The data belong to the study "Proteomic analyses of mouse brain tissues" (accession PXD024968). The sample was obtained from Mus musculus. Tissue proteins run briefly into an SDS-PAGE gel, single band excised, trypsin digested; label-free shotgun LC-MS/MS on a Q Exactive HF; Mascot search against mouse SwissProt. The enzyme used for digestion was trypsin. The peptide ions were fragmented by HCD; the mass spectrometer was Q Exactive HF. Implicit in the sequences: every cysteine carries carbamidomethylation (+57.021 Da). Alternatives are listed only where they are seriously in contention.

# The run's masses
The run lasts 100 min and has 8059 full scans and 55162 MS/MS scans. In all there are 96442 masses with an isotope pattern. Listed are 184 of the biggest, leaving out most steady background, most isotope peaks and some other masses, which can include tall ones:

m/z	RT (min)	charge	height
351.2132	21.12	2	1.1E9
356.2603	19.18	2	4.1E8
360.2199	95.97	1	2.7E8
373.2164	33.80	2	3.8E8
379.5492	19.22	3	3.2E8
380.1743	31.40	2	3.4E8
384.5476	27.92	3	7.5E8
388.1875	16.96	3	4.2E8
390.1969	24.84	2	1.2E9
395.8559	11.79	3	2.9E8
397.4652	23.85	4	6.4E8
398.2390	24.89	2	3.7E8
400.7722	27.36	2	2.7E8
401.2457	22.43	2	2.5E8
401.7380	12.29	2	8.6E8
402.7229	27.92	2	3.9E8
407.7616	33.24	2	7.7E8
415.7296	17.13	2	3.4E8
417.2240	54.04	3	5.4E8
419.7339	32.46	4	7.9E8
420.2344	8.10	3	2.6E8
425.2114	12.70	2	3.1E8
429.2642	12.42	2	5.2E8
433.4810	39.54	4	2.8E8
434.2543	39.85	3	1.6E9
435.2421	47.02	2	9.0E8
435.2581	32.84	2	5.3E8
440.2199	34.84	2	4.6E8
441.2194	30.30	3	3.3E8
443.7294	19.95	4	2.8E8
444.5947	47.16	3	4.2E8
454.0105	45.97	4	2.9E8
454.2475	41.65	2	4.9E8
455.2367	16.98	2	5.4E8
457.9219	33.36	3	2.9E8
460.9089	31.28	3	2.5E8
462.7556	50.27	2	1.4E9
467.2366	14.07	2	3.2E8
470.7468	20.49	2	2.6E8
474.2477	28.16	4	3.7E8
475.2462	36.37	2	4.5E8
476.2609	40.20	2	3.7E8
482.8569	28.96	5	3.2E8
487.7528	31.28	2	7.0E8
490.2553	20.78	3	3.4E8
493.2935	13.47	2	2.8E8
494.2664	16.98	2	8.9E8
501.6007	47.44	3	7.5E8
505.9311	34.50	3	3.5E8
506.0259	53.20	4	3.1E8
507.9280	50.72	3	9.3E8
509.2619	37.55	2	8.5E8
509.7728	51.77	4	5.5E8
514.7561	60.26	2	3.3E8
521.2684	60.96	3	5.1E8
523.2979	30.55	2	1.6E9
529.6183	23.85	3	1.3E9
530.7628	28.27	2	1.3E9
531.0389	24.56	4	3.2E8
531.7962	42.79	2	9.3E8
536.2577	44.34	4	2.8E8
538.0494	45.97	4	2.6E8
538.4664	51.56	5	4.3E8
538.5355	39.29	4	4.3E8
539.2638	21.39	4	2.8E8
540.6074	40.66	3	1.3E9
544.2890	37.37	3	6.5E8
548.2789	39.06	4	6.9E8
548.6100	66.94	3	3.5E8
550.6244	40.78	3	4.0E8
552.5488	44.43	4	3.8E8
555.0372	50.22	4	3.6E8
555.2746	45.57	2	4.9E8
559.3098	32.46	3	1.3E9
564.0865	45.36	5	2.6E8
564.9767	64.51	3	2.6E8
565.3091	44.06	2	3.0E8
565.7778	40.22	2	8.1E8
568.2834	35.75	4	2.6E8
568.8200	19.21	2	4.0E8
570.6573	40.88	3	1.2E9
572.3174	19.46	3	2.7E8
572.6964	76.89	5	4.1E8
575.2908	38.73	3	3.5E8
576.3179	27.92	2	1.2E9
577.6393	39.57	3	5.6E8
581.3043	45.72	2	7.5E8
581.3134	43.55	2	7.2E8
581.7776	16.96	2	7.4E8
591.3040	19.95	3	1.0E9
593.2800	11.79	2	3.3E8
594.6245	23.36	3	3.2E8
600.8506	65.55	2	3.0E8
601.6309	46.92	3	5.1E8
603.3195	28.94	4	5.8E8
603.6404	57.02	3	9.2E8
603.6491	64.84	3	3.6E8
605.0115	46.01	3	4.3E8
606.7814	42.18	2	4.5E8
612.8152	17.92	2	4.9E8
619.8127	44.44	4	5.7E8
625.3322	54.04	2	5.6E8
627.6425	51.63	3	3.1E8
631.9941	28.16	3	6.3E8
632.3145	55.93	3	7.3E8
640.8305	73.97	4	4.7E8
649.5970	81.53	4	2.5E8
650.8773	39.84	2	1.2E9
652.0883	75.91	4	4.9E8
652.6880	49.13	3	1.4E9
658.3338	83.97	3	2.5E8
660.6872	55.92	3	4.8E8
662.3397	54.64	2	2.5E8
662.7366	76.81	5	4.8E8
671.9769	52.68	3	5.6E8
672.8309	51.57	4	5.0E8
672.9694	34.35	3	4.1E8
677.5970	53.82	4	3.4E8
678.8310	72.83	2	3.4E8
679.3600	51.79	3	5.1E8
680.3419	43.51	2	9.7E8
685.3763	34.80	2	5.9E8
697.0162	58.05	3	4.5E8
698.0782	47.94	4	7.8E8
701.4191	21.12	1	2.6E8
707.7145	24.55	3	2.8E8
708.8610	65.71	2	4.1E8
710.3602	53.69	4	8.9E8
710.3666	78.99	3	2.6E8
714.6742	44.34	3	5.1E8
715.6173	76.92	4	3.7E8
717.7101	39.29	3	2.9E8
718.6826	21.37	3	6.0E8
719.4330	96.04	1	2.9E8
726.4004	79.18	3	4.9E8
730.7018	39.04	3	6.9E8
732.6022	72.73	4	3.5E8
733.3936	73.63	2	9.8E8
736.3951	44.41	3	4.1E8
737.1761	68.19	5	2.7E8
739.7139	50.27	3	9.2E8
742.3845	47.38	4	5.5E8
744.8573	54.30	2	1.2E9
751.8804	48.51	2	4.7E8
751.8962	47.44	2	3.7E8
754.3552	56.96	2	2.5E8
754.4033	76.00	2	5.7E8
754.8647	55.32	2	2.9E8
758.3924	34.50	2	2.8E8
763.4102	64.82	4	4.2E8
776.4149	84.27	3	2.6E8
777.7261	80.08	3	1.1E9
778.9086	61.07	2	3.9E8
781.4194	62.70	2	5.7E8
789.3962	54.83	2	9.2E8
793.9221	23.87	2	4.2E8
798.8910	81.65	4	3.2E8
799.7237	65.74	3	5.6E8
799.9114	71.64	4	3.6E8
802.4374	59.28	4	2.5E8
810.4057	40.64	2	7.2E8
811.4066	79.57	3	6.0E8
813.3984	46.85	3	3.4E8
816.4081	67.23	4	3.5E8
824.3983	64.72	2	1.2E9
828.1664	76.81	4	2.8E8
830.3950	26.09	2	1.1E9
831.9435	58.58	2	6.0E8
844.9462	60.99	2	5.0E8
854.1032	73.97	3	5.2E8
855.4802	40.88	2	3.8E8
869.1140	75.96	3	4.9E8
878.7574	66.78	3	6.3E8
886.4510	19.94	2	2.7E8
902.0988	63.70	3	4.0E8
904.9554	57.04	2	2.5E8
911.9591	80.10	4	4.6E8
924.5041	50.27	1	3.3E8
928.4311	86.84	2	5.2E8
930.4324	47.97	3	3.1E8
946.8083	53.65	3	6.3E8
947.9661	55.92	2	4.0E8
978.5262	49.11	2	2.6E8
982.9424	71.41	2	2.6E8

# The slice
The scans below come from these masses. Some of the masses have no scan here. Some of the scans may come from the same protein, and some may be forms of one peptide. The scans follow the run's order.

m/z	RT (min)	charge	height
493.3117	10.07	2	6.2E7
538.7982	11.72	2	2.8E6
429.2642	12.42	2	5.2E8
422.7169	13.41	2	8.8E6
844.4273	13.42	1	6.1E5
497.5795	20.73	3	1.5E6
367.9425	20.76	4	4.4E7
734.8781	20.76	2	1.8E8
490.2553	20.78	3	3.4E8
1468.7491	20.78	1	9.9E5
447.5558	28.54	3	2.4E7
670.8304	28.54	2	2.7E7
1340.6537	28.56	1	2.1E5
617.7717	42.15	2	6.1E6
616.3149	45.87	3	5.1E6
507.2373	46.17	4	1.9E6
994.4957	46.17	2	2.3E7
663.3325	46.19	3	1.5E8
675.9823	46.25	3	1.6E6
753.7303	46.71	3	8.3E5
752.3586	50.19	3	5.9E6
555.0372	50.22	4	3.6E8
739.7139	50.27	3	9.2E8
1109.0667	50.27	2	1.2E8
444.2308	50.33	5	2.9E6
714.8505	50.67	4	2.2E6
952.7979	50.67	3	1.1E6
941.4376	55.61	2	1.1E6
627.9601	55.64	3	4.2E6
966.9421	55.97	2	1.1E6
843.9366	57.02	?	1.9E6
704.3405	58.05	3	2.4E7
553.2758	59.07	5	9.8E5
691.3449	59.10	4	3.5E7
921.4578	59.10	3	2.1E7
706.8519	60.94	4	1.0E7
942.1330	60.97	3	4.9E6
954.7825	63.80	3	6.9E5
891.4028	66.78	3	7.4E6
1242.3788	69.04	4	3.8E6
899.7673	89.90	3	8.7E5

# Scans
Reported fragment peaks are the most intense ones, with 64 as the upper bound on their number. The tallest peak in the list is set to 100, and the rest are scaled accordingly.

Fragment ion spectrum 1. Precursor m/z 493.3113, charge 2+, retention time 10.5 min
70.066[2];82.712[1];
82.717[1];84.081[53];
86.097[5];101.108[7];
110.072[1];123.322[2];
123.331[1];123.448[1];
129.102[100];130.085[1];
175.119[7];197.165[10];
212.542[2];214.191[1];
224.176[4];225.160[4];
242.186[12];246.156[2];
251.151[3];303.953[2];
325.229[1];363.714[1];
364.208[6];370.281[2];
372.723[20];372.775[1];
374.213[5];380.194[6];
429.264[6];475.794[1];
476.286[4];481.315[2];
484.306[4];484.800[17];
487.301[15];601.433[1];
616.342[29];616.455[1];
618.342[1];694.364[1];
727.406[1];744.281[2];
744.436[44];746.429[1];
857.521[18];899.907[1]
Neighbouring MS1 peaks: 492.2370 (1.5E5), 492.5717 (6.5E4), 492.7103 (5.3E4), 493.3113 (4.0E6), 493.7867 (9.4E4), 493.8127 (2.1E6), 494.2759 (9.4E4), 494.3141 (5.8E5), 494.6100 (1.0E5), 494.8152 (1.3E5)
Rank 1: KIKELQAR (tentative, 50%); or KLKELQAR (tentative, 50%)
Leucine and isoleucine cannot be told apart here.
Peak annotations for the leading candidate:
- imm K-NH3, 84.081
- imm L/I, 86.097
- a1+, 101.108
- y1+, 175.119
- a2+, 214.191
- b2-H2O+, 224.176
- b2-NH3+, 225.160
- b2+, 242.186
- y2+, 246.156
- y6-H2O++, 363.714
- y6-NH3++, 364.208
- b3+, 370.281
- y6++, 372.723
- y3+, 374.213
- y7++, 429.264
- b4-H2O+, 481.315
- parent-H2O++, 484.306
- parent-NH3++, 484.800
- y4+, 487.301
- y5+, 616.342
- y6-NH3+, 727.406
- y6+, 744.436
- y7+, 857.521

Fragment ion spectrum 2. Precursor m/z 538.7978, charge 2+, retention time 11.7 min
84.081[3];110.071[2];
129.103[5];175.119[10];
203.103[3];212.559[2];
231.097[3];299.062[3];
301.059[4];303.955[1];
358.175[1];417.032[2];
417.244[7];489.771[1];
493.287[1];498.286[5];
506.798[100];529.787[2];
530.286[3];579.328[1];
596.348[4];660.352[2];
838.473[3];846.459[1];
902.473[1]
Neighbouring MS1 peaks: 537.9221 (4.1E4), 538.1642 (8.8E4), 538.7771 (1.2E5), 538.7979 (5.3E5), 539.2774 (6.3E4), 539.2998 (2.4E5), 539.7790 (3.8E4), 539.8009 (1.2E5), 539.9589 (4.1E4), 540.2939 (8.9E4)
Rank 1: KLRM[+15.9949]DLER (tentative, 45%); or KIRM[+15.9949]DLER (tentative, 45%)
Leucine and isoleucine cannot be told apart here.
Peak annotations for the leading candidate:
- imm K-NH3, 84.081
- y1+, 175.119
- y3+, 417.244
- parent-CH4SO++, 506.798
- parent-H2O++, 529.787
- parent-NH3++, 530.286
- b5-CH4SO+, 596.348
- b5+, 660.352
- b7-CH4SO+, 838.473
- b7+, 902.473

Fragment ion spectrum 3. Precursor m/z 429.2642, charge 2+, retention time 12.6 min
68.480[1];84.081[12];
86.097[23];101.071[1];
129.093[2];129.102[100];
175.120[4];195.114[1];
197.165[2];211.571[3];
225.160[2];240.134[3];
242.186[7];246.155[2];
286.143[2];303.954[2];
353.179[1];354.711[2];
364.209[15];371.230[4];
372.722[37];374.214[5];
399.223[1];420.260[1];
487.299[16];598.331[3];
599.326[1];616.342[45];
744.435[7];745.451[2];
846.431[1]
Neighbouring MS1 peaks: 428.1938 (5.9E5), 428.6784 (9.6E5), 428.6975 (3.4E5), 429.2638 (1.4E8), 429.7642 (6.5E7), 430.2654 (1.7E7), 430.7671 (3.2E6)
Rank 1: IKELQAR (tentative, 50%); or LKELQAR (tentative, 50%)
Leucine and isoleucine cannot be told apart here.
Peak annotations for the leading candidate:
- imm K-NH3, 84.081
- imm L/I, 86.097
- imm Q, 101.071
- y1+, 175.120
- b2-NH3+, 225.160
- b2+, 242.186
- y2+, 246.155
- y6-NH3++, 364.209
- b3+, 371.230
- y6++, 372.722
- y3+, 374.214
- parent-H2O++, 420.260
- y4+, 487.299
- y5-H2O+, 598.331
- y5+, 616.342
- y6+, 744.435

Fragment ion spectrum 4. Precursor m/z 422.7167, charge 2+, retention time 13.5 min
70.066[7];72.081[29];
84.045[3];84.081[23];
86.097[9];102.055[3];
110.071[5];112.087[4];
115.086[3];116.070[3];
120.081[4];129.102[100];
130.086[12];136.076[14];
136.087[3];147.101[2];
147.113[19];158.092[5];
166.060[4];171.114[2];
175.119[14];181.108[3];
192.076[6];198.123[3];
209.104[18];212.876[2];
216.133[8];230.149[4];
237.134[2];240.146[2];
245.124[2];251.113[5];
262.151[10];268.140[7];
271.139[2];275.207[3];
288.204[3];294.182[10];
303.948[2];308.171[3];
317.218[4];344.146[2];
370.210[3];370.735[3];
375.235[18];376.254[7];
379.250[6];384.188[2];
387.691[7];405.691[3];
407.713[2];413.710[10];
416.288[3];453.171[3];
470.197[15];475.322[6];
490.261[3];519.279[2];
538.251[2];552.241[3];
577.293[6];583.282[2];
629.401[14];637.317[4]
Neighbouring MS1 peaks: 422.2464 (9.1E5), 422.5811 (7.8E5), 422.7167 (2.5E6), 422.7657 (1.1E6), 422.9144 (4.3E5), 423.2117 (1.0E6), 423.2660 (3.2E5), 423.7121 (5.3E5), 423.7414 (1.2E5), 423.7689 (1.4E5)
Rank 1: [-17.0265]-QRSDLSR (confident, 99%)
Peak annotations:
- a1+, 84.045
- imm L/I, 86.097
- imm R-NH3, 112.087
- y1-NH3+, 158.092
- y1+, 175.119
- a2+, 240.146
- y2-NH3+, 245.124
- b2-NH3+, 251.113
- y2+, 262.151
- b2+, 268.140
- y3+, 375.235
- parent-H2O++, 413.710
- b4-NH3+, 453.171
- b4+, 470.197
- y4+, 490.261
- y5+, 577.293
- b5+, 583.282

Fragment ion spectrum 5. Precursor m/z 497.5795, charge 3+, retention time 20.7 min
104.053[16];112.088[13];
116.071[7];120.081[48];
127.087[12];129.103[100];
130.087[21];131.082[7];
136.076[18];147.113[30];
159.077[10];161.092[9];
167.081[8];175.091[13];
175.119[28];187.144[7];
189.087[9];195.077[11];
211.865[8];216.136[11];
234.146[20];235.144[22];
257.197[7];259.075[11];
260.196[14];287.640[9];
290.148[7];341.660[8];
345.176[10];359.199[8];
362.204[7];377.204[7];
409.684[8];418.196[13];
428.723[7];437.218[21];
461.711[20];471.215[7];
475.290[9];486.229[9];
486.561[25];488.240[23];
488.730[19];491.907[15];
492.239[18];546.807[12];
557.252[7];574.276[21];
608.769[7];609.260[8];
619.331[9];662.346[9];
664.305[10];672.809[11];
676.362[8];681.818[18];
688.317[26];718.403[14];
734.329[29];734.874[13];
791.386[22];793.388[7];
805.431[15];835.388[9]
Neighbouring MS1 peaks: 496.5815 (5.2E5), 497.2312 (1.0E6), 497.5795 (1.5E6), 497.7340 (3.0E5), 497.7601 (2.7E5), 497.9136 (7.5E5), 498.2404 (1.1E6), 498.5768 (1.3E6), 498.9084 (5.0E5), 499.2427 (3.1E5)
Rank 1: KKEFEMSNLQSK + a sodium ion in place of a proton (+21.982 Da) (site open) (fairly confident, 90%)
Peak annotations:
- imm M, 104.053
- imm F, 120.081
- b2++, 129.103
- y1-NH3+, 130.087
- y1+, 147.113
- y2-H2O+, 216.136
- y2+, 234.146
- b2+, 257.197
- y3-NH3+, 345.176
- y3+, 362.204
- y4+, 475.290
- parent-NH3+++, 491.907
- parent-NH3+++ isotope, 492.239
- y10-H2O++, 608.769
- y10-NH3++, 609.260
- b11-NH3++, 664.305
- b11++, 672.809
- y6+, 676.362
- y11++, 681.818

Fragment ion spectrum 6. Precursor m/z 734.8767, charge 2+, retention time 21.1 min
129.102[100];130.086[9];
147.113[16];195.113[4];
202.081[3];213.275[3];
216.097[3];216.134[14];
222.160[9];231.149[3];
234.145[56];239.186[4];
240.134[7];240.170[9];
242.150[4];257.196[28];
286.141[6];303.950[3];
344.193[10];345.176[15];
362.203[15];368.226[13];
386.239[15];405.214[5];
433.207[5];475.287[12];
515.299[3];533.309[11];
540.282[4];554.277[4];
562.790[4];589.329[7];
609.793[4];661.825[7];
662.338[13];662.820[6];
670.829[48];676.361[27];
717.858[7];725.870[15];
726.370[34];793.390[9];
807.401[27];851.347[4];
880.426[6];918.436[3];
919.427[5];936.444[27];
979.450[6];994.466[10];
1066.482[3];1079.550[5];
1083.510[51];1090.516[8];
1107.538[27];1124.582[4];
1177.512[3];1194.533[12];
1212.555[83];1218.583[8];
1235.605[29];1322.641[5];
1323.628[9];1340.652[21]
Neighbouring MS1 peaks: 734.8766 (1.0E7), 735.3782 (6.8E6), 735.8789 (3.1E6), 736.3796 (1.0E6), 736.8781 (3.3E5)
Compared with scan 5, this peptide measures about 21.98 Da lighter. Recurring here: that scan's b2+, y1+, y2+, y3+, y4+ and y6+. Moved by the same mass, divided by the ion's charge: scan 5's b11++ to 661.825, y11++ to 670.829.
Rank 1: KKEFEMSNLQSK (confident, 99%)
Peak annotations:
- y1-H2O+, 129.102
- y1-NH3+, 130.086
- y1+, 147.113
- int(SN), 202.081
- int(QS), 216.097
- y2-H2O+, 216.134
- y2+, 234.145
- b2-H2O+, 239.186
- b2-NH3+, 240.170
- int(LQ), 242.150
- b2+, 257.196
- y3-H2O+, 344.193
- y3-NH3+, 345.176
- y3+, 362.203
- b3-H2O+, 368.226
- b3+, 386.239
- int(KEF), 405.214
- y4+, 475.287
- b4-H2O+, 515.299
- b4+, 533.309
- b9++, 554.277
- y5+, 589.329
- b10-NH3++, 609.793
- b11++, 661.825
- y11++, 670.829
- y6+, 676.361
- parent-H2O++, 725.870
- b6+, 793.390
- y7+, 807.401
- b7+, 880.426
- y8-H2O+, 918.436
- y8+, 936.444
- b8+, 994.466
- y9-NH3+, 1066.482
- a9+, 1079.550
- y9+, 1083.510
- b9-NH3+, 1090.516
- b9+, 1107.538
- y10-H2O+, 1194.533
- y10+, 1212.555
- b10-NH3+, 1218.583
- b10+, 1235.605
- b11+, 1322.641
- y11-NH3+, 1323.628
- y11+, 1340.652

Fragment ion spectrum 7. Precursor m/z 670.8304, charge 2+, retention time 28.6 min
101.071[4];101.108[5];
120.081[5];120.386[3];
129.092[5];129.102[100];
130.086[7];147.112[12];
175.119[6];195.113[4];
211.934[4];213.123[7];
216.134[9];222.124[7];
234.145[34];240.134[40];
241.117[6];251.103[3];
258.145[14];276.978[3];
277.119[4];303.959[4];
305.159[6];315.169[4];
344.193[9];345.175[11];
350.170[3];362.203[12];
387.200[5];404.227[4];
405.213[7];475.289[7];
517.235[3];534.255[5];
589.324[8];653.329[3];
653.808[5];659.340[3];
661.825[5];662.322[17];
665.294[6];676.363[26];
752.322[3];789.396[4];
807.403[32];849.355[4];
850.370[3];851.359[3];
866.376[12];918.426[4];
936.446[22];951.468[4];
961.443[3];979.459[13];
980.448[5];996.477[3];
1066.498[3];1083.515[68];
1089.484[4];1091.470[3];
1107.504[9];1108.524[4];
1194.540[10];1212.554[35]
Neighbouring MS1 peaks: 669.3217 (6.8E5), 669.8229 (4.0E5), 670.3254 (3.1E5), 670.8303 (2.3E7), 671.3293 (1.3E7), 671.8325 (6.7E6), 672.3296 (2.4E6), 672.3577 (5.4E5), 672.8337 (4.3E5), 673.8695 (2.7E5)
Against scan 6, this peptide measures about 128.09 Da lighter. Shared peaks include scan 6's y3+, y4+, y5+, y6+, y7+, y8+, y9+ and y10+. Shifted by that mass: that scan's b3+ to 258.145 (b2+ here), b4+ to 405.213 (b3+ here), b6+ to 665.294 (b5+ here), b7+ to 752.322 (b6+ here), b8+ to 866.376 (b7+ here).
Rank 1: KEFEMSNLQSK (confident, 99%)
Peak annotations:
- imm Q, 101.071
- a1+, 101.108
- imm F, 120.081
- y1-H2O+, 129.102
- y1-NH3+, 130.086
- y1+, 147.112
- y2-H2O+, 216.134
- y2+, 234.145
- b2-H2O+, 240.134
- b2-NH3+, 241.117
- b2+, 258.145
- int(EF), 277.119
- int(SNL), 315.169
- y3-H2O+, 344.193
- y3-NH3+, 345.175
- y3+, 362.203
- b3-H2O+, 387.200
- b3+, 405.213
- y4+, 475.289
- b4-NH3+, 517.235
- b4+, 534.255
- y5+, 589.324
- y6-NH3+, 659.340
- parent-H2O++, 661.825
- parent-NH3++, 662.322
- b5+, 665.294
- y6+, 676.363
- b6+, 752.322
- y7-H2O+, 789.396
- y7+, 807.403
- b7+, 866.376
- y8-H2O+, 918.426
- y8+, 936.446
- b8-H2O+, 961.443
- b8+, 979.459
- y9-NH3+, 1066.498
- y9+, 1083.515
- b9+, 1107.504
- b10+, 1194.540
- y10+, 1212.554

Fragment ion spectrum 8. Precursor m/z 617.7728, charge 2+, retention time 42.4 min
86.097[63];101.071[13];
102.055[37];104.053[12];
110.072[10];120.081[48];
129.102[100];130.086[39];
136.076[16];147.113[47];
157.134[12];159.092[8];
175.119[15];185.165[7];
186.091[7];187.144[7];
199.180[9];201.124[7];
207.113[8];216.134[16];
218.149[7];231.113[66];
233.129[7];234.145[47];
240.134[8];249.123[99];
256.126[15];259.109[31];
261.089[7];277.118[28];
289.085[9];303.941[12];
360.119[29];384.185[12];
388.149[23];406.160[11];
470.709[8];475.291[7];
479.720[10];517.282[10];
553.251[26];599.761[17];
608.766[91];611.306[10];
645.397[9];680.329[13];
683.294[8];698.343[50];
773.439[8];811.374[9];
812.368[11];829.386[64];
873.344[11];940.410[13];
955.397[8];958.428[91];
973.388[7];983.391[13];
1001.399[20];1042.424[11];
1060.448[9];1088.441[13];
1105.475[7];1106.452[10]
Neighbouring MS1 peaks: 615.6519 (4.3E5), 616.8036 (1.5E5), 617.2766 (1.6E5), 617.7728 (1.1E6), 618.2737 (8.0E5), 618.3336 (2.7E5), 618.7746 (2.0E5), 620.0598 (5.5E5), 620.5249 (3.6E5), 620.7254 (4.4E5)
Rank 1: unidentified

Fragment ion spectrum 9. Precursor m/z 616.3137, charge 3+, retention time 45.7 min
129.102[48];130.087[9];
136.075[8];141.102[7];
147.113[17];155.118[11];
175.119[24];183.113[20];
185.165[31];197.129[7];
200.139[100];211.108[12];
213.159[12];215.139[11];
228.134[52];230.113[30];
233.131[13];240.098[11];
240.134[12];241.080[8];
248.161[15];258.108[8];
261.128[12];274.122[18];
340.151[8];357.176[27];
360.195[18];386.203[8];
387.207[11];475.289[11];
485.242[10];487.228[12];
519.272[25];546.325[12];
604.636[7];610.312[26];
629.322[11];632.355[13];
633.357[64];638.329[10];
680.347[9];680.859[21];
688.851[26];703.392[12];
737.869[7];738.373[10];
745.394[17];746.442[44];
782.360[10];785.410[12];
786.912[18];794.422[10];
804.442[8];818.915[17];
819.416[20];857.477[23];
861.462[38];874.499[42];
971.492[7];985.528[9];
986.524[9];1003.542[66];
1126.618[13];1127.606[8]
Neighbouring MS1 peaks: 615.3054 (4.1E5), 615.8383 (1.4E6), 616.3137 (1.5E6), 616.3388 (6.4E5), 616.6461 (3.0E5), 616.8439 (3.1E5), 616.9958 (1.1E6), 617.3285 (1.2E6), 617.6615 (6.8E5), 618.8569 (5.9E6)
Rank 1: QRSDLSRELEEISER (tentative, 60%)
Peak annotations:
- y1+, 175.119
- b4+, 487.228
- parent-H2O+++, 610.312
- y11++, 680.859
- y12++, 738.373

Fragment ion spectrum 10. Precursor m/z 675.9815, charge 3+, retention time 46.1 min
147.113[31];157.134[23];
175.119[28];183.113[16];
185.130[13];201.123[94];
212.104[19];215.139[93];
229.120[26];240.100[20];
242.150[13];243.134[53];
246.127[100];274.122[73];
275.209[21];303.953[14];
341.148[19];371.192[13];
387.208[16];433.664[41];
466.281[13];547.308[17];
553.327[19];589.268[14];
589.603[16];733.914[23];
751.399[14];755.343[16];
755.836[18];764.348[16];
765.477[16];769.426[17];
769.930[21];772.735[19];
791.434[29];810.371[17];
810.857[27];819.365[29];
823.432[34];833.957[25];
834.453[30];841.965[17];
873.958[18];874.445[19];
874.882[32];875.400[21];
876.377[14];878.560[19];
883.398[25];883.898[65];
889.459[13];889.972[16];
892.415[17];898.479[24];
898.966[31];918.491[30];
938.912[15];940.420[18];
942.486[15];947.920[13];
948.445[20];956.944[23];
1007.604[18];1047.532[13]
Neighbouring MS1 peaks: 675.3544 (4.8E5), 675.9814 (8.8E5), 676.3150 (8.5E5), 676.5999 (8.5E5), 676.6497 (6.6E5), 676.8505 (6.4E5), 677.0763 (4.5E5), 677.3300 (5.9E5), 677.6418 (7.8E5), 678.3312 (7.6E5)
Rank 1: LEQQVDDLEGSLEQEKK and a calcium ion in place of two protons (+37.947 Da), position not fixed by the fragments (fairly confident, 90%)
Peak annotations:
- y1+, 147.113
- a2+, 215.139
- b2+, 243.134
- y2+, 275.209
- b3+, 371.192
- y13-H2O++, 755.343
- y13-NH3++, 755.836
- y13++, 764.348
- y14-H2O++, 819.365
- y15-H2O++, 883.398
- y15-NH3++, 883.898
- y15++, 892.415
- y8+, 918.491
- b16++, 940.420
- y16-H2O++, 947.920
- y9+, 1047.532

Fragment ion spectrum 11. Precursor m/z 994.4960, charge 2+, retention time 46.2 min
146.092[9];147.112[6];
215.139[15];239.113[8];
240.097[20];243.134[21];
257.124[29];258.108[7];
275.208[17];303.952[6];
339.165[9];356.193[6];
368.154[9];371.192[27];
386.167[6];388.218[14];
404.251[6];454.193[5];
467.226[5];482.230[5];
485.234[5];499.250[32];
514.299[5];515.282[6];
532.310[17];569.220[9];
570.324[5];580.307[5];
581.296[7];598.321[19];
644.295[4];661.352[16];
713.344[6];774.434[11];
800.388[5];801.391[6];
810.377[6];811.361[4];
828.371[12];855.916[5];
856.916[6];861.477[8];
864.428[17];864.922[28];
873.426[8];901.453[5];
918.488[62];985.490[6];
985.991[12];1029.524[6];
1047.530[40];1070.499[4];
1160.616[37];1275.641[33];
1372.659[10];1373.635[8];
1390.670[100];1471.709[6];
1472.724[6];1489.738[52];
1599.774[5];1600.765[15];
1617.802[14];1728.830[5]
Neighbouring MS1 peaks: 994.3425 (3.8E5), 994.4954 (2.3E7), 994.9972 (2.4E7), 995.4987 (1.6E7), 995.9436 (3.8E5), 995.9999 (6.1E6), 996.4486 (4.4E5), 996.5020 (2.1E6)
Against scan 10, this peptide measures about 37.95 Da lighter. Recurring here: scan 10's b2+, b3+, y1+, y2+, y8+ and y9+. Shifted by that mass, divided by the ion's charge: scan 10's y15++ to 873.426.
Rank 1: LEQQVDDLEGSLEQEKK (confident, 99%)
Peak annotations:
- y1+, 147.112
- a2+, 215.139
- int(EQ-H2O), 240.097
- b2+, 243.134
- int(QQ), 257.124
- int(EQ), 258.108
- y2+, 275.208
- int(QQV), 356.193
- int(EQQ-H2O), 368.154
- b3+, 371.192
- int(EQQ), 386.167
- y3+, 404.251
- int(EQQV), 485.234
- b4+, 499.250
- y4-H2O+, 514.299
- y4-NH3+, 515.282
- y4+, 532.310
- a5+, 570.324
- b5-H2O+, 580.307
- b5-NH3+, 581.296
- b5+, 598.321
- y5+, 661.352
- b6+, 713.344
- y6+, 774.434
- b7+, 828.371
- y15-H2O++, 864.428
- y15-NH3++, 864.922
- y15++, 873.426
- y8+, 918.488
- parent-H2O++, 985.490
- parent-H2O++ isotope, 985.991
- y9-H2O+, 1029.524
- y9+, 1047.530
- b9+, 1070.499
- y10+, 1160.616
- y11+, 1275.641
- y12-H2O+, 1372.659
- y12-NH3+, 1373.635
- y12+, 1390.670
- y13+, 1489.738
- y14-H2O+, 1599.774
- y14-NH3+, 1600.765
- y14+, 1617.802
- y15-NH3+, 1728.830

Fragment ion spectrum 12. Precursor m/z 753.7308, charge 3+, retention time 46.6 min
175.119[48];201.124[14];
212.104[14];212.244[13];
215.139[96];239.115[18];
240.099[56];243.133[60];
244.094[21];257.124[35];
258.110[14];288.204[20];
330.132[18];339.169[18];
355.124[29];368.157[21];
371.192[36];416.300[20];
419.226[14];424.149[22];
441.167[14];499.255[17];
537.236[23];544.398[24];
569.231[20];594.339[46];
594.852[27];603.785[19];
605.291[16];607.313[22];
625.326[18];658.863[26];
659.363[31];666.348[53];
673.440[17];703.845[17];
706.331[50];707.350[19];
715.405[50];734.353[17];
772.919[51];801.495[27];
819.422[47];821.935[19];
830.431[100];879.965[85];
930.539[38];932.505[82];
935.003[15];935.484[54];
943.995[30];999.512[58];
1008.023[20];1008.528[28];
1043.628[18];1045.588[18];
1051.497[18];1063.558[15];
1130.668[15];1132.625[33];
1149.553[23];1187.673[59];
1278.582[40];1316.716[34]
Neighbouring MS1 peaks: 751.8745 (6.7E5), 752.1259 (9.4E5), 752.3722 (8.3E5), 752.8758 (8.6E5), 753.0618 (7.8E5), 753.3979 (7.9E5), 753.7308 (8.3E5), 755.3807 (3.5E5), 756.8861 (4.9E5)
Rank 1: LEQQVDDLEGSLEQEKKLR via the M+2 peak (tentative, 50%); or LEQQVDDLEGSLEQEKKIR via the M+2 peak (tentative, 50%)
Leucine and isoleucine cannot be told apart here.
Peak annotations for the leading candidate:
- y1+, 175.119
- int(SL), 201.124
- a2+, 215.139
- int(EQ-H2O), 240.099
- b2+, 243.133
- int(QQ), 257.124
- int(EQ), 258.110
- y2+, 288.204
- int(VDD), 330.132
- b3+, 371.192
- y3+, 416.300
- b4+, 499.255
- y4+, 544.398
- y10++, 594.339
- y11++, 658.863
- y11++ isotope, 659.363
- y5+, 673.440
- y12++, 715.405
- y13++, 772.919
- y6+, 801.495
- y14++, 830.431
- y15++, 879.965
- y7+, 930.539
- y16-NH3++, 935.484
- y16++, 943.995
- y17-NH3++, 999.512
- y17++, 1008.023
- y17++ isotope, 1008.528
- y8+, 1043.628
- y10+, 1187.673
- y11+, 1316.716

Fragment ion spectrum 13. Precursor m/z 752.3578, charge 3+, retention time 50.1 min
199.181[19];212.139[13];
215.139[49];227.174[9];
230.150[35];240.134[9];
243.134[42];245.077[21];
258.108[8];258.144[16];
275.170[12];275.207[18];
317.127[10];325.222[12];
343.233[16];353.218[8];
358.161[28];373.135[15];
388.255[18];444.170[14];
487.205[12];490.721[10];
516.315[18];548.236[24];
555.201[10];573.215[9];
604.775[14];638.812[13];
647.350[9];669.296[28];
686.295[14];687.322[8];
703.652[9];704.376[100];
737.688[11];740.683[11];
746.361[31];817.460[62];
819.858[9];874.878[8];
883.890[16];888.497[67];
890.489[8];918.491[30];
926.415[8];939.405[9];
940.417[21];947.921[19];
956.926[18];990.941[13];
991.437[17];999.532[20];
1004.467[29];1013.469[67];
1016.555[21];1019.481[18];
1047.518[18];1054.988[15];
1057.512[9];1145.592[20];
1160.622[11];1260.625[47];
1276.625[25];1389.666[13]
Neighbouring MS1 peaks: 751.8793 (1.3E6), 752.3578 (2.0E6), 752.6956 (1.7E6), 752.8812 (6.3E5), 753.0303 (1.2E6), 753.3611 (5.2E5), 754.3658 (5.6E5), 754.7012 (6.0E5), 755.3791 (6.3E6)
Rank 1: TKLEQQVDDLEGSLEQEKK with a calcium ion in place of two protons (+37.947 Da) (unlocalised) (tentative, 40%)
Peak annotations:
- b2-H2O+, 212.139
- b2+, 230.150
- y4-NH3++, 258.144
- y2+, 275.207
- b3-H2O+, 325.222
- b3+, 343.233
- b9++, 548.236
- b10++, 604.775
- b11++, 669.296
- parent-H2O+++, 746.361
- y14-NH3++, 819.858
- y15-NH3++, 883.890
- y8+, 918.491
- b16++, 926.415
- y16-H2O++, 947.921
- y16++, 956.926
- b17++, 990.941
- b17++ isotope, 991.437
- y17-H2O++, 1004.467
- y17++, 1013.469
- b18++, 1054.988
- y10+, 1160.622

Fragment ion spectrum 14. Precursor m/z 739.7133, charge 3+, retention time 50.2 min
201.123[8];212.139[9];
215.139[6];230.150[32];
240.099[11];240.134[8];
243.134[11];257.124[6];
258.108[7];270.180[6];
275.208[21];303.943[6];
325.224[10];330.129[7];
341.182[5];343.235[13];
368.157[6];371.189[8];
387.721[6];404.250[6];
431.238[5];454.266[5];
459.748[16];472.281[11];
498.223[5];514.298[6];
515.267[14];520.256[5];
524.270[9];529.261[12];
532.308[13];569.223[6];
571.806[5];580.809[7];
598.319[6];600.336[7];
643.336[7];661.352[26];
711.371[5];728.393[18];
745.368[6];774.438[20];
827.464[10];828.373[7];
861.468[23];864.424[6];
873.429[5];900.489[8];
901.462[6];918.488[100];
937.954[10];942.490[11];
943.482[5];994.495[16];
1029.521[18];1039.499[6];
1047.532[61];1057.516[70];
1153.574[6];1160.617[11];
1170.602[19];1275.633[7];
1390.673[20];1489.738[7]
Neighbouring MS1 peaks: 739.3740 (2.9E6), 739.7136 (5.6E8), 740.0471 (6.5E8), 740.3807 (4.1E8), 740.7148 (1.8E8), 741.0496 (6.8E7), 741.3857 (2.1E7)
Compared with scan 11, the neutral mass is about 229.14 Da heavier. Shared peaks include scan 11's y6+, y8+, y9+, y10+, y11+, y12+, y13+ and y15++. Shifted by that mass: scan 11's b2+ to 472.281 (b4+ here), b3+ to 600.336 (b5+ here), b4+ to 728.393 (b6+ here), b5+ to 827.464 (b7+ here), b6+ to 942.490 (b8+ here).
Rank 1: TKLEQQVDDLEGSLEQEKK (confident, 99%)
Peak annotations:
- int(SL), 201.123
- b2-H2O+, 212.139
- int(LE-CO), 215.139
- b2+, 230.150
- int(EQ-H2O), 240.099
- int(LE), 243.134
- int(QQ), 257.124
- int(EQ), 258.108
- y2+, 275.208
- b3-H2O+, 325.224
- int(VDD), 330.129
- b3+, 343.235
- y6++, 387.721
- y3+, 404.250
- y7++, 431.238
- b4-H2O+, 454.266
- y8++, 459.748
- b4+, 472.281
- y4-H2O+, 514.298
- y9-H2O++, 515.267
- b9-H2O++, 520.256
- y9++, 524.270
- b9++, 529.261
- y4+, 532.308
- y10-H2O++, 571.806
- y10++, 580.809
- b5+, 600.336
- y5-H2O+, 643.336
- y5+, 661.352
- b6-NH3+, 711.371
- b6+, 728.393
- y13++, 745.368
- y6+, 774.438
- b7+, 827.464
- y7+, 861.468
- y15-H2O++, 864.424
- y15++, 873.429
- y8-NH3+, 901.462
- y8+, 918.488
- y16++, 937.954
- b8+, 942.490
- y17++, 994.495
- y9-H2O+, 1029.521
- b9-H2O+, 1039.499
- y9+, 1047.532
- b9+, 1057.516
- b10-NH3+, 1153.574
- y10+, 1160.617
- b10+, 1170.602
- y11+, 1275.633
- y12+, 1390.673
- y13+, 1489.738

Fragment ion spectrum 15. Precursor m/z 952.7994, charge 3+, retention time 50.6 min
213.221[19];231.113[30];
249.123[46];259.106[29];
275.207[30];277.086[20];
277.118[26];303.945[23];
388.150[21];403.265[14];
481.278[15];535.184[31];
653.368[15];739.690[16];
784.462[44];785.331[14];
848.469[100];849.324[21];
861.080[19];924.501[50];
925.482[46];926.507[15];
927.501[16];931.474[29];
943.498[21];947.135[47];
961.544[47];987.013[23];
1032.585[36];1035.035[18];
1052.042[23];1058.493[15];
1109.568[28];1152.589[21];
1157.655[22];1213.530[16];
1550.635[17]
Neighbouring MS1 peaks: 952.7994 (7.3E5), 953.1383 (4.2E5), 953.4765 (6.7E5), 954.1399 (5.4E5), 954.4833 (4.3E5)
Rank 1: EFEM[+15.9949]SNLQSKIEDEQALGM[+15.9949]QLQKK (fairly confident, 90%)
Peak annotations:
- a2+, 249.123
- b2-H2O+, 259.106
- y2+, 275.207
- int(EM[+15.9949]), 277.086
- b2+, 277.118
- b3-H2O+, 388.150
- y3+, 403.265
- y8++, 481.278
- b4-H2O+, 535.184
- y7-CH4SO+, 784.462
- y7+, 848.469
- y16++, 931.474
- parent-NH3+++, 947.135
- y8+, 961.544
- y17-NH3++, 987.013
- y9+, 1032.585
- y18++, 1052.042
- y20++, 1152.589

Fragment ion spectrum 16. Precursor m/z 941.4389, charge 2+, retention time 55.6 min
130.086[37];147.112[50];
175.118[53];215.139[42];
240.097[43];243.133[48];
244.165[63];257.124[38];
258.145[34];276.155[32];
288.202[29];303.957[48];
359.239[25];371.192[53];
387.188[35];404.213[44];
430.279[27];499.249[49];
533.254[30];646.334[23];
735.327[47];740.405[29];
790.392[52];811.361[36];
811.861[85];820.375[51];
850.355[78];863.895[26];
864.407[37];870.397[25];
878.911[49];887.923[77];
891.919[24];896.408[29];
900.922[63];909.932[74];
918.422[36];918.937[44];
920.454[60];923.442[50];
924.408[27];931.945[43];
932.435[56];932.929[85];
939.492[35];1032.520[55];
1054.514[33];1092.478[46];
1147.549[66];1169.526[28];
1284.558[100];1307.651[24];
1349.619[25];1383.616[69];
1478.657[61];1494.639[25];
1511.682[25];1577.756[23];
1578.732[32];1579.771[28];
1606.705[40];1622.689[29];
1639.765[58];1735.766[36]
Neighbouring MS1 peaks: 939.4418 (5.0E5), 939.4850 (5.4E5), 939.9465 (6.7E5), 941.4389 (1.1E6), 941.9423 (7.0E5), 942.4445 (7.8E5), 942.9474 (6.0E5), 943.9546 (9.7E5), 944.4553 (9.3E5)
Relative to scan 11, the neutral mass is about 106.11 Da lighter. Shared peaks include that scan's b2+, b3+, b4+ and y1+. Shifted by that mass, divided by the ion's charge: that scan's y12+ to 1284.558 (y11+ here), y13+ to 1383.616 (y12+ here), y14+ to 1511.682 (y13+ here), y15++ to 820.375 (y14++ here).
Rank 1: LEQQVDDLEGSLEQEK with a sodium ion in place of a proton (+21.982 Da) (unlocalised) (fairly confident, 90%)
Peak annotations:
- y1-NH3+, 130.086
- y1+, 147.112
- a2+, 215.139
- b2+, 243.133
- int(QQ), 257.124
- y2-H2O+, 258.145
- y2+, 276.155
- b3+, 371.192
- y3-NH3+, 387.188
- y3+, 404.213
- b4+, 499.249
- y4+, 533.254
- y5+, 646.334
- b6+, 735.327
- y7+, 790.392
- y14-H2O++, 811.361
- y14-NH3++, 811.861
- y14++, 820.375
- b7+, 850.355
- parent-H2O++, 932.435
- parent-NH3++, 932.929
- y9+, 1032.520
- b9+, 1092.478
- y10+, 1147.549
- y11+, 1284.558
- b12+, 1349.619
- y12+, 1383.616
- b13+, 1478.657
- y13-NH3+, 1494.639
- y13+, 1511.682
- a14+, 1578.732
- b14+, 1606.705
- b15+, 1735.766

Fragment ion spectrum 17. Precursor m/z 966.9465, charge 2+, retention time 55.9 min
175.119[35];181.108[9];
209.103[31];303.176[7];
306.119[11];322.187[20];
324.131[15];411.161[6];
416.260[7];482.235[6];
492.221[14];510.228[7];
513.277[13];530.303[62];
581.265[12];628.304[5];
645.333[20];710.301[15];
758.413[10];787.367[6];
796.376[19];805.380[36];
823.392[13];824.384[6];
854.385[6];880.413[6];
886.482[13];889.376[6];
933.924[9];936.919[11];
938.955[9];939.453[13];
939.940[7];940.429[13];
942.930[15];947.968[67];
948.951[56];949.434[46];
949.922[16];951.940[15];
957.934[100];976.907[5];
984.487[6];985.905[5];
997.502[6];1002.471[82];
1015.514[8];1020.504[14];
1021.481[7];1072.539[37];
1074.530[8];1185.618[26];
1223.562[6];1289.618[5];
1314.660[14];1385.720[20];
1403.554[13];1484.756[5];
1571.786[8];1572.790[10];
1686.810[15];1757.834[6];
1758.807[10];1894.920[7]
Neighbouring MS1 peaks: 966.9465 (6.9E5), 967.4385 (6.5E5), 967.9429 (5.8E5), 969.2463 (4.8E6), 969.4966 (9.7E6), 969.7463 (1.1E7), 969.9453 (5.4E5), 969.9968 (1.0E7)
Rank 1: not identified

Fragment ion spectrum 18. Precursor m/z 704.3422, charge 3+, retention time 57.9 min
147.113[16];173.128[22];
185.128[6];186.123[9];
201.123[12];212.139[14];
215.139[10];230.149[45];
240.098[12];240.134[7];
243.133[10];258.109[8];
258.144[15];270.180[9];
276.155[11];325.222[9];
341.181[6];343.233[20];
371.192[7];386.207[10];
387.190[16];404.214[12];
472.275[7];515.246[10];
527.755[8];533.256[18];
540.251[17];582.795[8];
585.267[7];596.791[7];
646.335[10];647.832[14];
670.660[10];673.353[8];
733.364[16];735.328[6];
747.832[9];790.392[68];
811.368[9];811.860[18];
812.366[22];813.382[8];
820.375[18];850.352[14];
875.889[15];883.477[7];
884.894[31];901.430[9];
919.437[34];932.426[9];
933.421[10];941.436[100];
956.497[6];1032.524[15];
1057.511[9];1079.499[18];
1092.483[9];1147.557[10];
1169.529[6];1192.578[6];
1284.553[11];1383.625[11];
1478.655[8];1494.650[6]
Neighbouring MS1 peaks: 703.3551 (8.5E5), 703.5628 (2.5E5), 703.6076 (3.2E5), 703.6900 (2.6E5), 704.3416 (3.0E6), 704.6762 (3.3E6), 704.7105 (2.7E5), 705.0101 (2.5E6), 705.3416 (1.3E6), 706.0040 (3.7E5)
Rank 1: unknown

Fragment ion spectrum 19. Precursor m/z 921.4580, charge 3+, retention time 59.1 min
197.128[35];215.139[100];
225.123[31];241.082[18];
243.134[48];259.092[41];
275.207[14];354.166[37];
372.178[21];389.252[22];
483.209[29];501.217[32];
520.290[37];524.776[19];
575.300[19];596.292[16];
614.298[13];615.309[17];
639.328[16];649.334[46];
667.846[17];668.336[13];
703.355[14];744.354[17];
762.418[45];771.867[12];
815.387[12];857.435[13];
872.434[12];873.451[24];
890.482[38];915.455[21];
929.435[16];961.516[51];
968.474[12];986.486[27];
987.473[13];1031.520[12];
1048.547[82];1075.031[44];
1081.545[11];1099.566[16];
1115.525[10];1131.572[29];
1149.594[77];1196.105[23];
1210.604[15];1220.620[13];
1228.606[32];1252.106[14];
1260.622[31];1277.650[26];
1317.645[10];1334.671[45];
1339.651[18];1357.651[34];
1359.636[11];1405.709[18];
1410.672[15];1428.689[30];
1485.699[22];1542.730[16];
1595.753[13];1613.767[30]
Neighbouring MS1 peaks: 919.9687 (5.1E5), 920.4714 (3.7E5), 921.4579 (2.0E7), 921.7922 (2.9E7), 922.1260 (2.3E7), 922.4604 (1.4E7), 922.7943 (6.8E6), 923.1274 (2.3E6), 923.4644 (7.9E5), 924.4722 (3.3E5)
Rank 1: ELEEISERLEEAGGATSAQIEMNKK (confident, 99%)
Peak annotations:
- a2+, 215.139
- b2-H2O+, 225.123
- int(EE-H2O), 241.082
- b2+, 243.134
- int(EE), 259.092
- y2+, 275.207
- b3-H2O+, 354.166
- b3+, 372.178
- y3+, 389.252
- b4-H2O+, 483.209
- b4+, 501.217
- y4+, 520.290
- y9++, 524.776
- y10++, 575.300
- b5-H2O+, 596.292
- b5+, 614.298
- y12++, 639.328
- y5+, 649.334
- y13++, 667.846
- y14++, 703.355
- y6+, 762.418
- b14++, 771.867
- y7-NH3+, 873.451
- y7+, 890.482
- parent-H2O+++, 915.455
- y8+, 961.516
- b8-H2O+, 968.474
- b8+, 986.486
- y19++, 1031.520
- y9+, 1048.547
- y20++, 1075.031
- b9-H2O+, 1081.545
- b9+, 1099.566
- y21++, 1131.572
- y10+, 1149.594
- y22++, 1196.105
- b10-H2O+, 1210.604
- y11+, 1220.620
- b10+, 1228.606
- y23-NH3++, 1252.106
- y23++, 1260.622
- y12+, 1277.650
- y13-NH3+, 1317.645
- y13+, 1334.671
- b11-H2O+, 1339.651
- b11+, 1357.651
- y14+, 1405.709
- b12-H2O+, 1410.672
- b12+, 1428.689
- b13+, 1485.699
- b14+, 1542.730
- b15-H2O+, 1595.753
- b15+, 1613.767

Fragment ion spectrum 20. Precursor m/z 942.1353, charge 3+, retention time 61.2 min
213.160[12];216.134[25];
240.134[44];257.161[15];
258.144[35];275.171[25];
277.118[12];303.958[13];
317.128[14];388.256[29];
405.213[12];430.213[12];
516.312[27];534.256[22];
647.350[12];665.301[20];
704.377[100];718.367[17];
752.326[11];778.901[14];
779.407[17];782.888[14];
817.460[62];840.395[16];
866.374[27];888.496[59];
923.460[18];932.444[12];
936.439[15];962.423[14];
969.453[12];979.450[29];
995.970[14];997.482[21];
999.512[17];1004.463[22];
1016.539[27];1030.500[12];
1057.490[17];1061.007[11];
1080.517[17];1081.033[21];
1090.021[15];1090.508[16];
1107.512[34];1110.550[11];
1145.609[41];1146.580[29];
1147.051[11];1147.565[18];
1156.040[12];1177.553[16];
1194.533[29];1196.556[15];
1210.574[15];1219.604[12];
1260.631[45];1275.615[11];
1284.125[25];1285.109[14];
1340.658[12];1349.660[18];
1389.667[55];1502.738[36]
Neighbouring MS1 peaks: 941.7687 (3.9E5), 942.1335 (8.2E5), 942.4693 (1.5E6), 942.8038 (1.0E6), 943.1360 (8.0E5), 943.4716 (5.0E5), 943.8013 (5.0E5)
Relative to scan 7, this peptide measures about 1483.74 Da heavier. The peaks in common include that scan's b3+, b4+, b5+, b6+, b7+, b8+, b9+ and b10+.
Rank 1: KEFEMSNLQSKIEDEQALGMQLQK (confident, 99%)
Peak annotations:
- int(SK), 216.134
- b2-H2O+, 240.134
- y2-H2O+, 257.161
- b2+, 258.144
- y2+, 275.171
- int(EF), 277.118
- int(GMQ), 317.128
- y3+, 388.256
- b3+, 405.213
- int(LGMQ), 430.213
- y4+, 516.312
- b4+, 534.256
- y5+, 647.350
- b5+, 665.301
- y6+, 704.377
- b12++, 718.367
- b6+, 752.326
- b13++, 782.888
- y7+, 817.460
- b14++, 840.395
- b7+, 866.374
- y8+, 888.496
- y16++, 923.460
- b8-NH3+, 962.423
- b8+, 979.450
- b17-NH3++, 995.970
- y9-NH3+, 999.512
- b17++, 1004.463
- y9+, 1016.539
- b18++, 1061.007
- b19-H2O++, 1080.517
- b9+, 1107.512
- y10+, 1145.609
- b10+, 1194.533
- y21++, 1210.574
- y11+, 1260.631
- b22++, 1275.615
- y22++, 1284.125
- y12+, 1389.667
- y13+, 1502.738

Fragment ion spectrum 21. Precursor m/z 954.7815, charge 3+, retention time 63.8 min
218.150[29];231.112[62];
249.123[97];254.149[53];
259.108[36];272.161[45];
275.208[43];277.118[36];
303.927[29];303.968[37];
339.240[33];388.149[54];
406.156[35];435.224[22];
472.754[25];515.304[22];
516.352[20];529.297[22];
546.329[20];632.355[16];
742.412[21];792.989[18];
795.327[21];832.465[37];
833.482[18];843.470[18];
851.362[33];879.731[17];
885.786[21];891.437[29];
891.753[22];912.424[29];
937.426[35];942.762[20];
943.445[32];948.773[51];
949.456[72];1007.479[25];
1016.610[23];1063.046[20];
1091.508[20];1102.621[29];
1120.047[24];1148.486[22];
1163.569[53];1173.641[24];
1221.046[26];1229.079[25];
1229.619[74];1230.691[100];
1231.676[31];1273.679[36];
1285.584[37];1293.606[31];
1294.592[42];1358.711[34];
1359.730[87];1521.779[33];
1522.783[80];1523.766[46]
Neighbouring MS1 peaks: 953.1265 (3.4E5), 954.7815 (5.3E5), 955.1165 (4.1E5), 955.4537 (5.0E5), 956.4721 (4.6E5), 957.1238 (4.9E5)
Rank 1: EFEMSNLQSKIEDEQALGMQLQKK plus a calcium ion in place of two protons (+37.947 Da), site not determined (tentative, 40%)
Peak annotations:
- a2+, 249.123
- b2-H2O+, 259.108
- y2+, 275.208
- b2+, 277.118
- b3-H2O+, 388.149
- b3+, 406.156
- y4+, 516.352
- b13++, 795.327
- y7+, 832.465
- b7+, 851.362
- parent-H2O+++, 948.773
- y9+, 1016.610
- y18++, 1063.046
- y19++, 1120.047
- y20++, 1163.569
- y21++, 1229.079
- y11+, 1273.679
- b22-H2O++, 1285.584
- y22++, 1293.606
- b22++, 1294.592

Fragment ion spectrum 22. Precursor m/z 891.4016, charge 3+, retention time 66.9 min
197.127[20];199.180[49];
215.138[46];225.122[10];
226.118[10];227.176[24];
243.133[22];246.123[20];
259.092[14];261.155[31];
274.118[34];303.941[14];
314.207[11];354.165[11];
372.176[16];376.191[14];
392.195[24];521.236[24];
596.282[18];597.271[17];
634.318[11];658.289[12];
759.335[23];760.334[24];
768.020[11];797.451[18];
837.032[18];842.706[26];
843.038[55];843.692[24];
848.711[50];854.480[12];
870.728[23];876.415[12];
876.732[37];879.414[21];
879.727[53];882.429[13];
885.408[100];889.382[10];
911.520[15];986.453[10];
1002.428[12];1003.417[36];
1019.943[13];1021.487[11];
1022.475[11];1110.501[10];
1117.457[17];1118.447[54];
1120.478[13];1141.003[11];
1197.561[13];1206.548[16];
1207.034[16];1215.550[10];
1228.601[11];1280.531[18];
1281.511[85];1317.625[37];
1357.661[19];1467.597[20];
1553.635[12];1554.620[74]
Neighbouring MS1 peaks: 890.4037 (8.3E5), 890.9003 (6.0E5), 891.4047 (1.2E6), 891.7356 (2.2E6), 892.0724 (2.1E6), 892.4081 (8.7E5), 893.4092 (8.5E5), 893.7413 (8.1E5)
Rank 1: no peptide assigned

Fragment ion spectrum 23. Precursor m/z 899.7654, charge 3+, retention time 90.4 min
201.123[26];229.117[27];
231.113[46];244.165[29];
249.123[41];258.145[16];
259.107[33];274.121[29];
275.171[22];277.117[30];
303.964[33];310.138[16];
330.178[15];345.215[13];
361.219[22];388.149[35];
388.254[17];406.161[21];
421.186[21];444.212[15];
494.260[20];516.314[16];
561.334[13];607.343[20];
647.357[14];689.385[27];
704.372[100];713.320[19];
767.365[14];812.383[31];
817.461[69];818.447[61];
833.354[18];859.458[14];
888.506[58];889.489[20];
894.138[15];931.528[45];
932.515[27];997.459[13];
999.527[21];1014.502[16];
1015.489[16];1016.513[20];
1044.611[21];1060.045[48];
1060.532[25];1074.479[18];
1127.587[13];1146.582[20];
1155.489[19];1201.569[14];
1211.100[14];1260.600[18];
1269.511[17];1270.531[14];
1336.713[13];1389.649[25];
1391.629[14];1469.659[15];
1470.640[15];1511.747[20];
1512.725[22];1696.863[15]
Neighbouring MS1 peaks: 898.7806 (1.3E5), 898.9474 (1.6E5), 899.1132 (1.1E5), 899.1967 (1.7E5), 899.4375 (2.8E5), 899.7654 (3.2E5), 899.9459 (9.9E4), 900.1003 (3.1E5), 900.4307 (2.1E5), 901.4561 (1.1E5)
Rank 1: EFEMSNLQ[+0.9840]SKIEDEQALGMQLQK (tentative, 50%); or EFEMSN[+0.9840]LQSKIEDEQALGMQLQK (doubtful, 25%); or EFEMSNLQSKIEDEQALGMQLQK via the M+1 peak (doubtful, 15%)
Peak annotations for the leading candidate:
- a2+, 249.123
- y2-NH3+, 258.145
- b2-H2O+, 259.107
- y2+, 275.171
- b2+, 277.117
- b3-H2O+, 388.149
- y3+, 388.254
- b3+, 406.161
- int(SNLQ[+0.9840]), 444.212
- y4+, 516.314
- y5+, 647.357
- y6+, 704.372
- y7+, 817.461
- b7-H2O+, 833.354
- y15++, 859.458
- y8+, 888.506
- b17++, 997.459
- y9-NH3+, 999.527
- y10-H2O+, 1127.587
- y20++, 1146.582
- y21++, 1211.100
- y11+, 1260.600
- y12+, 1389.649

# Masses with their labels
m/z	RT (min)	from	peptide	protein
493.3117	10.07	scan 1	KIKELQAR (I or L uncertain)	Myh4 (or a close relative)
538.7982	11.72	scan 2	KLRM[+15.9949]DLER (I or L uncertain)	Myh4 (or a close relative)
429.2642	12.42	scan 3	IKELQAR (I or L uncertain)	Myh4 (or a close relative)
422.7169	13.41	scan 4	[-17.0265]-QRSDLSR	Myh4 (or a close relative)
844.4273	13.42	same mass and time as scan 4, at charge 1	[-17.0265]-QRSDLSR	Myh4 (or a close relative)
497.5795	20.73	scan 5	KKEFEMSNLQSK plus a sodium ion in place of a proton (+21.982 Da), site not determined	Myh4 (or a close relative)
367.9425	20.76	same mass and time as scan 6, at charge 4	KKEFEMSNLQSK	Myh4 (or a close relative)
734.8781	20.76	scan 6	KKEFEMSNLQSK	Myh4 (or a close relative)
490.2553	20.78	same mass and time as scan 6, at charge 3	KKEFEMSNLQSK	Myh4 (or a close relative)
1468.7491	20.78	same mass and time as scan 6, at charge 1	KKEFEMSNLQSK	Myh4 (or a close relative)
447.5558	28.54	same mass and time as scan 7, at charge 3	KEFEMSNLQSK	Myh4 (or a close relative)
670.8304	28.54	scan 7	KEFEMSNLQSK	Myh4 (or a close relative)
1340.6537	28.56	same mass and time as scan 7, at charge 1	KEFEMSNLQSK	Myh4 (or a close relative)
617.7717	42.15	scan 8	unlabelled	-
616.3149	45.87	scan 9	QRSDLSRELEEISER (uncertain)	Myh4 (or a close relative), if the peptide is right
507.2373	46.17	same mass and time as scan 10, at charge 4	LEQQVDDLEGSLEQEKK plus a calcium ion in place of two protons (+37.947 Da), site not determined	Myh4 (or a close relative)
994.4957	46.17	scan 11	LEQQVDDLEGSLEQEKK	Myh4 (or a close relative)
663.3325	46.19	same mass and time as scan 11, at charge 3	LEQQVDDLEGSLEQEKK	Myh4 (or a close relative)
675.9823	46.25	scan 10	LEQQVDDLEGSLEQEKK with a calcium ion in place of two protons (+37.947 Da); the site is not settled	Myh4 (or a close relative)
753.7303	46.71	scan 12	LEQQVDDLEGSLEQEKKLR via the M+2 peak (I or L uncertain)	Myh4 (or a close relative)
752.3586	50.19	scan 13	TKLEQQVDDLEGSLEQEKK plus a calcium ion in place of two protons (+37.947 Da), site not determined (only a guess)	Myh4 (or a close relative), if the peptide is right
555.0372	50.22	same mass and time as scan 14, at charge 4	TKLEQQVDDLEGSLEQEKK	Myh4 (or a close relative)
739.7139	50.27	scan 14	TKLEQQVDDLEGSLEQEKK	Myh4 (or a close relative)
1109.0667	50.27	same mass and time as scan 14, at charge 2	TKLEQQVDDLEGSLEQEKK	Myh4 (or a close relative)
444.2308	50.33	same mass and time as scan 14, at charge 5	TKLEQQVDDLEGSLEQEKK	Myh4 (or a close relative)
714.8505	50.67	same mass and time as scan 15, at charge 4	EFEM[+15.9949]SNLQSKIEDEQALGM[+15.9949]QLQKK	Myh4 (or a close relative)
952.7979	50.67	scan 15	EFEM[+15.9949]SNLQSKIEDEQALGM[+15.9949]QLQKK	Myh4 (or a close relative)
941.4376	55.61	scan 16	LEQQVDDLEGSLEQEK and a sodium ion in place of a proton (+21.982 Da), position not fixed by the fragments	Myh4 (or a close relative)
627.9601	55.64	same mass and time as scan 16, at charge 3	LEQQVDDLEGSLEQEK + a sodium ion in place of a proton (+21.982 Da) (site open)	Myh4 (or a close relative)
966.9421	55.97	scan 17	unlabelled	-
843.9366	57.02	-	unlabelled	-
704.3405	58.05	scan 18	unlabelled	-
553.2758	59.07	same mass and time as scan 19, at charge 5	ELEEISERLEEAGGATSAQIEMNKK	Myh4 (or a close relative)
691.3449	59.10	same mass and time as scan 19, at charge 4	ELEEISERLEEAGGATSAQIEMNKK	Myh4 (or a close relative)
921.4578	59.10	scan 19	ELEEISERLEEAGGATSAQIEMNKK	Myh4 (or a close relative)
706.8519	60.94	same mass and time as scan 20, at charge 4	KEFEMSNLQSKIEDEQALGMQLQK	Myh4 (or a close relative)
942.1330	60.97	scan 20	KEFEMSNLQSKIEDEQALGMQLQK	Myh4 (or a close relative)
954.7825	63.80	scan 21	EFEMSNLQSKIEDEQALGMQLQKK + a calcium ion in place of two protons (+37.947 Da) (site open) (only a guess)	Myh4 (or a close relative), if the peptide is right
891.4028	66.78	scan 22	unlabelled	-
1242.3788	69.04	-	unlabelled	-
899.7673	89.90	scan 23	EFEMSNLQ[+0.9840]SKIEDEQALGMQLQK (modification uncertain)	Myh4 (or a close relative)

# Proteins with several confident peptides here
- Scans 1, 2, 3, 4, 5, 6, 7, 10, 11, 12, 14, 15, 16, 19, 20 and 23: 14 peptides of Myosin-4 (Myh4, Q5SX39). These scans cover residues 1029-1054, 1086-1118 and 1139-1170 of its 1939 residues. Each could also come from a close relative. Scans 9, 13 and 21 may belong here too.